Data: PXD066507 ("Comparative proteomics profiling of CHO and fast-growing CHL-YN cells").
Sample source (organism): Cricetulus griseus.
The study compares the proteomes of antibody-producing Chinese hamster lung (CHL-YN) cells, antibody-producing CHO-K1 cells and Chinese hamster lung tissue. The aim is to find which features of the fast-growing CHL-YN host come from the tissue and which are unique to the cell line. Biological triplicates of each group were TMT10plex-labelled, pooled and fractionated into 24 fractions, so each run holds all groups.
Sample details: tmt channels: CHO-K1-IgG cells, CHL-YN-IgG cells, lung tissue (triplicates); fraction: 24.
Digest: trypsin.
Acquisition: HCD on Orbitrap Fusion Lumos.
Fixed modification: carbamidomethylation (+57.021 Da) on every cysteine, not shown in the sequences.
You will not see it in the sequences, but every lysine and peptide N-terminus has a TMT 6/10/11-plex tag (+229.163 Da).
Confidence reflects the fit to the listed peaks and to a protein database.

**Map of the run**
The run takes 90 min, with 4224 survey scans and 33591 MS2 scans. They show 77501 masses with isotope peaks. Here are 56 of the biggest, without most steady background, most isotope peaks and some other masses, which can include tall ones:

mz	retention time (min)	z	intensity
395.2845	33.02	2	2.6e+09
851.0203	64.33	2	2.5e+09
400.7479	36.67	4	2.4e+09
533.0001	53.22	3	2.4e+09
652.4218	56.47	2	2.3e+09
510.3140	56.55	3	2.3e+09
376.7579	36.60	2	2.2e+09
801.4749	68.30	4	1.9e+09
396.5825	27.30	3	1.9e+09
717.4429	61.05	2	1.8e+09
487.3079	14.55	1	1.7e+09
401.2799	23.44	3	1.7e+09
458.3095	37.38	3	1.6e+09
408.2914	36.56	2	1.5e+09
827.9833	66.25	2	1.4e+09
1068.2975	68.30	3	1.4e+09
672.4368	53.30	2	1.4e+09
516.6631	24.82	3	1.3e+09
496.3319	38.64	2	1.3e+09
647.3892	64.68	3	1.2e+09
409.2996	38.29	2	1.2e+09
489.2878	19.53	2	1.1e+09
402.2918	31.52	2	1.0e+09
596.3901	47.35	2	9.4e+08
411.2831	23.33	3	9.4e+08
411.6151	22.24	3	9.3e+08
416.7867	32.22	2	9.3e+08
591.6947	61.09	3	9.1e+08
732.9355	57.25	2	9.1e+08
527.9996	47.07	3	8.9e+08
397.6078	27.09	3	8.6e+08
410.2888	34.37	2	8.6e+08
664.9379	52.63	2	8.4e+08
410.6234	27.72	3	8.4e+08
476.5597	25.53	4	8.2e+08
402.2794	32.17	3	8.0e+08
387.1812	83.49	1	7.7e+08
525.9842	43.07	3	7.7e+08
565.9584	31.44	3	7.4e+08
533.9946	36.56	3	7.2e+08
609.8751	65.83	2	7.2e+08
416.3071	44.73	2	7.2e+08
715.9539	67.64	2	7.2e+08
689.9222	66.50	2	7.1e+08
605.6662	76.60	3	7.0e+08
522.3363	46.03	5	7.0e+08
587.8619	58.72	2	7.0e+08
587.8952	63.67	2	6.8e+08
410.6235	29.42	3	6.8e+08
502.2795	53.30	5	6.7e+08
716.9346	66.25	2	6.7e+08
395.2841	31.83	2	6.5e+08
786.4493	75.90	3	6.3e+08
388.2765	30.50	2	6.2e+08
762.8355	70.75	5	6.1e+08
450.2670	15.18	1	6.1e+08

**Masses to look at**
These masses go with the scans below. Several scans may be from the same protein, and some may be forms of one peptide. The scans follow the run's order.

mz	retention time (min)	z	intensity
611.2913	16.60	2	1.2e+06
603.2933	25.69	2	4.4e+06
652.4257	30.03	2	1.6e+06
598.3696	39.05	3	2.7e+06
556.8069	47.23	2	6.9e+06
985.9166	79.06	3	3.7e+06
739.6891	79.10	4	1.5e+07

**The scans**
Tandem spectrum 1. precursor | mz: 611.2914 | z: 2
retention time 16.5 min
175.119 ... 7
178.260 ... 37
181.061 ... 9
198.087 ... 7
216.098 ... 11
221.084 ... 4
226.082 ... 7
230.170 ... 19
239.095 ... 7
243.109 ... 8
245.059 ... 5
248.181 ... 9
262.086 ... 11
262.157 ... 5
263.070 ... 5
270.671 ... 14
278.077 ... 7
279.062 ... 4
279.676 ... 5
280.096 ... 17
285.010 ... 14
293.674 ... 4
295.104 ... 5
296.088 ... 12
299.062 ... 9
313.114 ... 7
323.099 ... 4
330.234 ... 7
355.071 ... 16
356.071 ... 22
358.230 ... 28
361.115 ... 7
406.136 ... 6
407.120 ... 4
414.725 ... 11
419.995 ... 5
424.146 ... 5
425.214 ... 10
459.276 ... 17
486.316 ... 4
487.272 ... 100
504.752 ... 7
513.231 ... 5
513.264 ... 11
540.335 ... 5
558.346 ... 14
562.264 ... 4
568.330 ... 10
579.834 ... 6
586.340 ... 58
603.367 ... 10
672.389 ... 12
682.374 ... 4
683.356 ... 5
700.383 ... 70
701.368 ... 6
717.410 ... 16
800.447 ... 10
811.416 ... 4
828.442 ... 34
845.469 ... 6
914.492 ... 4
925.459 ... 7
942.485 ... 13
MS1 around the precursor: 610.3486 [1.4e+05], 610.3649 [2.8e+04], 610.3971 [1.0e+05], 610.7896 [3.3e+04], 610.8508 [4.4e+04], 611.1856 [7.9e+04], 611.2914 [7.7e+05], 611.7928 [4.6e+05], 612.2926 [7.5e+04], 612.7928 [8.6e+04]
Call: QEVNQNM(+15.99)N (99%)
Identified fragments: 487.272: b2, 700.383: b4, 586.340: b3, 828.442: b5, 358.230: b1, 230.170: whole tag, 459.276: a2, 280.096: y2, 558.346: a3, 942.485: b6, 672.389: a4, 262.086: y2-H2O, 216.098: y2-CH4SO, 800.447: a5, 568.330: b3-H2O, 243.109: int. NQ, 330.234: a1, 925.459: b6-NH3, 263.070: y2-NH3, 683.356: b4-NH3, 811.416: b5-NH3, 914.492: a6, 682.374: b4-H2O

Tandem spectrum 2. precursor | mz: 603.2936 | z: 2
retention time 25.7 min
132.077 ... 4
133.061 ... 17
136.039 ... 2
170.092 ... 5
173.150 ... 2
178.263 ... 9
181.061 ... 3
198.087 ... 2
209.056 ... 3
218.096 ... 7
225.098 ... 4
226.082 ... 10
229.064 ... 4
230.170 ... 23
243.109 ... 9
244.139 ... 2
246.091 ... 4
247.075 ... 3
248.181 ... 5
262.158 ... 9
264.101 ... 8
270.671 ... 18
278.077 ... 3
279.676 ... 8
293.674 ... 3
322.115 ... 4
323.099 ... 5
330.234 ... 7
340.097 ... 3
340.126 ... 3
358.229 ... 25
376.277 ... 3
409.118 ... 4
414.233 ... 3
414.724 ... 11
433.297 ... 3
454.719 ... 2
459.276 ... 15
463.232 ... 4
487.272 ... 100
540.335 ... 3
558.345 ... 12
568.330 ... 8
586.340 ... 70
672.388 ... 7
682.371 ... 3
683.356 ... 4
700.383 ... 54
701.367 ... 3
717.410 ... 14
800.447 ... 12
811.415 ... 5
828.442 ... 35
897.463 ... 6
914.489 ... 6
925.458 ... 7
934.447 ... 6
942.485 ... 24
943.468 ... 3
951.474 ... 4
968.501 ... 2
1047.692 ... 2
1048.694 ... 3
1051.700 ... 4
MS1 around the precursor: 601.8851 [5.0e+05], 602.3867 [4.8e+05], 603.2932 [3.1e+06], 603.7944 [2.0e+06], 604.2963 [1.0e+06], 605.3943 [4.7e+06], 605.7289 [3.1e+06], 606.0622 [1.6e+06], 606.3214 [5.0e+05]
Relative to scan 1, this peptide measures about 16.00 Da lighter. Recurring here: scan 1's b1, b2, b3, b4, b5 and b6. Shifted by that mass: scan 1's y2 to 264.101.
Call: QEVNQNMN (99%)
Identified fragments: 487.272: b2, 586.340: b3, 700.383: b4, 828.442: b5, 358.229: b1, 942.485: b6, 230.170: whole tag, 133.061: y1, 459.276: a2, 558.345: a3, 800.447: a5, 243.109: int. NQ, 568.330: b3-H2O, 264.101: y2, 925.458: b6-NH3, 672.388: a4, 330.234: a1, 914.489: a6, 811.415: b5-NH3, 683.356: b4-NH3, 246.091: y2-H2O, 247.075: y2-NH3, 682.371: b4-H2O

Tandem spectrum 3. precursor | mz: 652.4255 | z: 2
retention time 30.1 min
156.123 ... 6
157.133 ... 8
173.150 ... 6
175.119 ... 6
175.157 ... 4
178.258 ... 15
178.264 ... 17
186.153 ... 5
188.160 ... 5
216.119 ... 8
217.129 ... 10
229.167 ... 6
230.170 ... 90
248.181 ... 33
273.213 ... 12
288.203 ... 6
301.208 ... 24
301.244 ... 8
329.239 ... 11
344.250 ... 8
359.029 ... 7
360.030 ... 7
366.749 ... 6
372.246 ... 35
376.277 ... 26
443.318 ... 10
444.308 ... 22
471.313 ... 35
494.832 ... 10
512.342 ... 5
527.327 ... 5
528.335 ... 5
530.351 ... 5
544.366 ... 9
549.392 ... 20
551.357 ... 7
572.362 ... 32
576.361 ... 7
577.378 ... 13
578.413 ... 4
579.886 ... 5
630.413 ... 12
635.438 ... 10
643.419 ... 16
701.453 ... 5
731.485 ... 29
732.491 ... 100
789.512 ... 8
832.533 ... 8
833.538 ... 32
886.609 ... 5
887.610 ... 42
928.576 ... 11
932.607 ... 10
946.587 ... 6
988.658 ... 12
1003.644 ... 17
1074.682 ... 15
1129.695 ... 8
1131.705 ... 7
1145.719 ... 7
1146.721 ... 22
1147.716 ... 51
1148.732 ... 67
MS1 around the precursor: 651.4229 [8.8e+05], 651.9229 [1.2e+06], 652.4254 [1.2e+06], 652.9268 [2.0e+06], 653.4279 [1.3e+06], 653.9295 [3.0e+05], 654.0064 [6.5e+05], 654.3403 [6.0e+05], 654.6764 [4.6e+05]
Call: AAVTLKSR (45%)
Identified fragments: 732.491: y4, 230.170: whole tag, 471.313: b3, 372.246: b2, 572.362: b4, 833.538: y5, 301.208: b1, 1003.644: y7, 643.419: prec-H2O(2+), 273.213: a1, 443.318: a3, 932.607: y6, 544.366: a4, 344.250: a2, 366.749: y4(2+), 175.119: y1

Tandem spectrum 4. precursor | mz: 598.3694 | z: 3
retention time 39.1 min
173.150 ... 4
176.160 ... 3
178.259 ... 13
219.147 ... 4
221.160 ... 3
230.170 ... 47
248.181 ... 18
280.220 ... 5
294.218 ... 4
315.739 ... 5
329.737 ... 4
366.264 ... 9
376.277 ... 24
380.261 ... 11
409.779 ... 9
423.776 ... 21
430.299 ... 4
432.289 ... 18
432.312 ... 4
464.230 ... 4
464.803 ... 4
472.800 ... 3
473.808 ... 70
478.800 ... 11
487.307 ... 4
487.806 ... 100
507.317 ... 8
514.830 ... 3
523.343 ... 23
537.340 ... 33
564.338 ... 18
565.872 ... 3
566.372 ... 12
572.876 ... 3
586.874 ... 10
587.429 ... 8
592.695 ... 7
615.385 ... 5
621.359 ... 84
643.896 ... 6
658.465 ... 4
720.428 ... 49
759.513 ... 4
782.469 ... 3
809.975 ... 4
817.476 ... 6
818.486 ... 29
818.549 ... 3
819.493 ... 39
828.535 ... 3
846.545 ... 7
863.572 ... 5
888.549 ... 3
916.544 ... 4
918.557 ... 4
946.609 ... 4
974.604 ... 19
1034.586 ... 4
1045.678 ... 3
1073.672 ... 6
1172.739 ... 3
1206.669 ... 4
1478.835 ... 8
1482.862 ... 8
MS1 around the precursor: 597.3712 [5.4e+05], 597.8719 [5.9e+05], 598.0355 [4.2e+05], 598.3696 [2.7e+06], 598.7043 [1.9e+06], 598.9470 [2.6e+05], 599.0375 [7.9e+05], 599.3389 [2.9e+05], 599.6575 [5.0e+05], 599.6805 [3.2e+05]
Call: KATSQVVGGMK (99%)
Identified fragments: 487.806: b5(2+), 621.359: y4, 720.428: y5, 230.170: whole tag, 819.493: y6, 537.340: b6(2+), 376.277: y1, 423.776: b4(2+), 974.604: b5, 564.338: y3, 478.800: b5-H2O(2+), 380.261: b3(2+), 586.874: b7(2+), 587.429: b1, 507.317: y2, 846.545: b4, 592.695: prec-NH3(3+), 643.896: b9(2+), 1073.672: b6, 615.385: b8(2+), 759.513: b3, 946.609: a5, 294.218: b1(2+), 329.737: b2(2+), 658.465: b2, 1034.586: y8, 1206.669: y10, 1045.678: a6, 828.535: b4-H2O, 1172.739: b7, 818.549: a4

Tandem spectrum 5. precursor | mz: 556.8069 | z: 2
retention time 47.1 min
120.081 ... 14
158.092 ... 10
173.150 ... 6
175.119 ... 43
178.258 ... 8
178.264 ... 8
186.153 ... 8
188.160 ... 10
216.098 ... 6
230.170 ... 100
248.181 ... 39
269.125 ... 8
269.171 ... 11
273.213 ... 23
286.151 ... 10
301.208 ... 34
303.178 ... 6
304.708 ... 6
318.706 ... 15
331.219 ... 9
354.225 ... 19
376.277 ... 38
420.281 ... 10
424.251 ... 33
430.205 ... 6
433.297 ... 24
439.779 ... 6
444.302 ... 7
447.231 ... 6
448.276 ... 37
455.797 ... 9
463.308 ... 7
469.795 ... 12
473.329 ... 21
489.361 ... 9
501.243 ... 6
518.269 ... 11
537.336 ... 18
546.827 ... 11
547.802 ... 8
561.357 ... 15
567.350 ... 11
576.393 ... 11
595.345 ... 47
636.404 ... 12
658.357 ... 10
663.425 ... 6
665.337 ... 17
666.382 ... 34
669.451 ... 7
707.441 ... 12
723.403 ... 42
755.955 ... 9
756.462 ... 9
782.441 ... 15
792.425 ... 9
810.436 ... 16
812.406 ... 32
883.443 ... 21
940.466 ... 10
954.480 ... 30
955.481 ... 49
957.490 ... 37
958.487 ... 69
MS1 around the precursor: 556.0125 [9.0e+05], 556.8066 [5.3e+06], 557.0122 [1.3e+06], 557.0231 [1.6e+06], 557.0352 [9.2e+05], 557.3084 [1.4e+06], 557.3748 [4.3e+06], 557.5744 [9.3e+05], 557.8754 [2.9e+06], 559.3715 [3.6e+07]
Call: AFFAGSQR (99%)
Identified fragments: 230.170: whole tag, 595.345: b3, 175.119: y1, 723.403: b5, 448.276: b2, 666.382: b4, 301.208: b1, 812.406: y7, 273.213: a1, 665.337: y6, 810.436: b6, 782.441: a6, 120.081: imm(F), 567.350: a3, 518.269: y5, 286.151: y2-NH3, 158.092: y1-NH3, 420.281: a2, 792.425: b6-H2O, 547.802: prec-H2O(2+), 447.231: y4, 216.098: int. AGS, 430.205: y4-NH3, 501.243: y5-NH3, 303.178: y2

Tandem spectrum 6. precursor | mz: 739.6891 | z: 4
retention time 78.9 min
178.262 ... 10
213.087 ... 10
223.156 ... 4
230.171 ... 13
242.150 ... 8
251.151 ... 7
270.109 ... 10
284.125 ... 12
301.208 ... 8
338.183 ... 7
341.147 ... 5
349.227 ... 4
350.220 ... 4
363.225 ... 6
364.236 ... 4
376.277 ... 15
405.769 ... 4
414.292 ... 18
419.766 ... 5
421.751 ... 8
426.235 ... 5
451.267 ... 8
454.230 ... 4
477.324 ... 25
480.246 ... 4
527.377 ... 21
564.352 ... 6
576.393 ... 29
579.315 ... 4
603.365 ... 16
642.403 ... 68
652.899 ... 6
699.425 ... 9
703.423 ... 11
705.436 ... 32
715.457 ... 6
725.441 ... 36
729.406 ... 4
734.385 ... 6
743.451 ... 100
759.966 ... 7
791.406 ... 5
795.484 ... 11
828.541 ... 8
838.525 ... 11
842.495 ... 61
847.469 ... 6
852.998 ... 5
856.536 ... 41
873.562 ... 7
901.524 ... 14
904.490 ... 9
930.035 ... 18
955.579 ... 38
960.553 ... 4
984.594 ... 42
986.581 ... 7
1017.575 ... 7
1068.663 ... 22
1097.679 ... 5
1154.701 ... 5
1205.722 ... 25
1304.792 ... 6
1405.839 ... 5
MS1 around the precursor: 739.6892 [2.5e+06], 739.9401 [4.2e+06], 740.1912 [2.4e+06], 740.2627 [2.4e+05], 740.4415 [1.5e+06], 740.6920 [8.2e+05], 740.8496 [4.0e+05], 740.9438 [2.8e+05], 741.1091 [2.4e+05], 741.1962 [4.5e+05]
Call: ALLDTLQLGPDALTVHLIHEVTK (99%)
Identified fragments: 743.451: b5, 642.403: b4, 842.495: y5, 984.594: b7, 856.536: b6, 955.579: y6, 725.441: b5-H2O, 705.436: y4, 576.393: y3, 477.324: y2, 1205.722: y8, 1068.663: y7, 527.377: b3, 414.292: b2, 930.035: y15(2+), 603.365: y8(2+), 376.277: y1, 901.524: y14(2+), 230.171: whole tag, 284.125: int. PDA, 795.484: y12(2+), 703.423: y10(2+), 838.525: b6-H2O, 270.109: int. GPD, 213.087: int. PD, 242.150: int. LQ, 828.541: a6, 421.751: y5(2+), 451.267: int. LTVH, 301.208: b1, 986.581: y16(2+), 759.966: y11(2+), 338.183: int. TVH, 251.151: int. HL, 1304.792: y9, 715.457: a5, 652.899: y9(2+), 341.147: int. GPDA, 852.998: y13(2+), 1405.839: y10, 1154.701: b9, 1097.679: b8, 364.236: int. HLI, 350.220: int. VHL, 223.156: int. HL-CO

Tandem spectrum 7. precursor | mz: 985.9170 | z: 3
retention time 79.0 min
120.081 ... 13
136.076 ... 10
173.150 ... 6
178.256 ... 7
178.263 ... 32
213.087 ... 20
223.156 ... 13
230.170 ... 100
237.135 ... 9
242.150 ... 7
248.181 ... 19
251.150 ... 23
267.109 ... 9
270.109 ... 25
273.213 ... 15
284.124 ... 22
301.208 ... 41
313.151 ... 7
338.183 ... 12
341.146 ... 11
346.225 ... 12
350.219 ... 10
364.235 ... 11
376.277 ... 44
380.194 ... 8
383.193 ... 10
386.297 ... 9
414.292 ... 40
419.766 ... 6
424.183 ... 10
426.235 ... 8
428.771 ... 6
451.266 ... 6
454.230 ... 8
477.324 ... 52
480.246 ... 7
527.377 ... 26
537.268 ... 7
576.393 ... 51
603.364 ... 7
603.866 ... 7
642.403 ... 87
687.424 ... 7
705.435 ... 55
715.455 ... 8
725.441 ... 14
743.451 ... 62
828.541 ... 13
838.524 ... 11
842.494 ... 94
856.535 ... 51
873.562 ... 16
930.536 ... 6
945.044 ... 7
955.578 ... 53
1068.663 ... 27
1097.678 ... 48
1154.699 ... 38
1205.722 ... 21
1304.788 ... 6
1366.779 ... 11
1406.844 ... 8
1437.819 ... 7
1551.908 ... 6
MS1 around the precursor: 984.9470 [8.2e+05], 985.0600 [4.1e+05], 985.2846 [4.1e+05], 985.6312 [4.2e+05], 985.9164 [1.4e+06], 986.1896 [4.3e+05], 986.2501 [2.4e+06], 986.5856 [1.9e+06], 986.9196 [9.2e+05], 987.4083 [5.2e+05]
Same neutral mass as scan 6, in a different charge state and at about the same time. Recurring here: that scan's y3, y4, y5, y6, y7, y8, y8(2+) and y9.
Call: ALLDTLQLGPDALTVHLIHEVTK (99%)
Identified fragments: 230.170: whole tag, 842.494: y5, 642.403: b4, 743.451: b5, 705.435: y4, 955.578: y6, 477.324: y2, 856.535: b6, 576.393: y3, 1097.678: b8, 376.277: y1, 301.208: b1, 414.292: b2, 1154.699: b9, 1068.663: y7, 527.377: b3, 270.109: int. GPD, 251.150: int. HL, 284.124: int. PDA, 1205.722: y8, 213.087: int. PD, 273.213: a1, 725.441: b5-H2O, 223.156: int. HL-CO, 828.541: a6, 338.183: int. TVH, 341.146: int. GPDA, 364.235: int. HLI, 838.524: b6-H2O, 1366.779: b11, 383.193: int. LGPD, 350.219: int. VHL, 386.297: a2, 237.135: int. VH, 267.109: int. HE, 715.455: a5, 380.194: int. IHE, 242.150: int. LQ, 687.424: y4-H2O, 603.866: y8(2+) isotope, 603.364: y8(2+), 1437.819: b12, 451.266: int. LTVH, 1304.788: y9

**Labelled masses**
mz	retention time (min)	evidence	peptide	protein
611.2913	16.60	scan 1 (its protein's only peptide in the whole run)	QEVNQNM(+15.99)N	Tomm34 (rests on one peptide)
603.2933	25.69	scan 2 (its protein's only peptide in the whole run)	QEVNQNMN	Tomm34 (rests on one peptide)
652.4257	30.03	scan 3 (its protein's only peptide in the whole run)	AAVTLKSR (only a guess)	Pcnt, if the peptide is right (rests on one peptide)
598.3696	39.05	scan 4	KATSQVVGGMK	Kininogen-1 (G3HYG4)
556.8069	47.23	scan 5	AFFAGSQR	Ganab
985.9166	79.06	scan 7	ALLDTLQLGPDALTVHLIHEVTK	Ganab
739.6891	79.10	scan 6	ALLDTLQLGPDALTVHLIHEVTK	Ganab

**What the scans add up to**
- Scans 5, 6 and 7: 2 peptides of Neutral alpha-glucosidase AB (Ganab, A0A8C2MU62). These scans cover residues 62-84 and 625-632 of its 966 residues.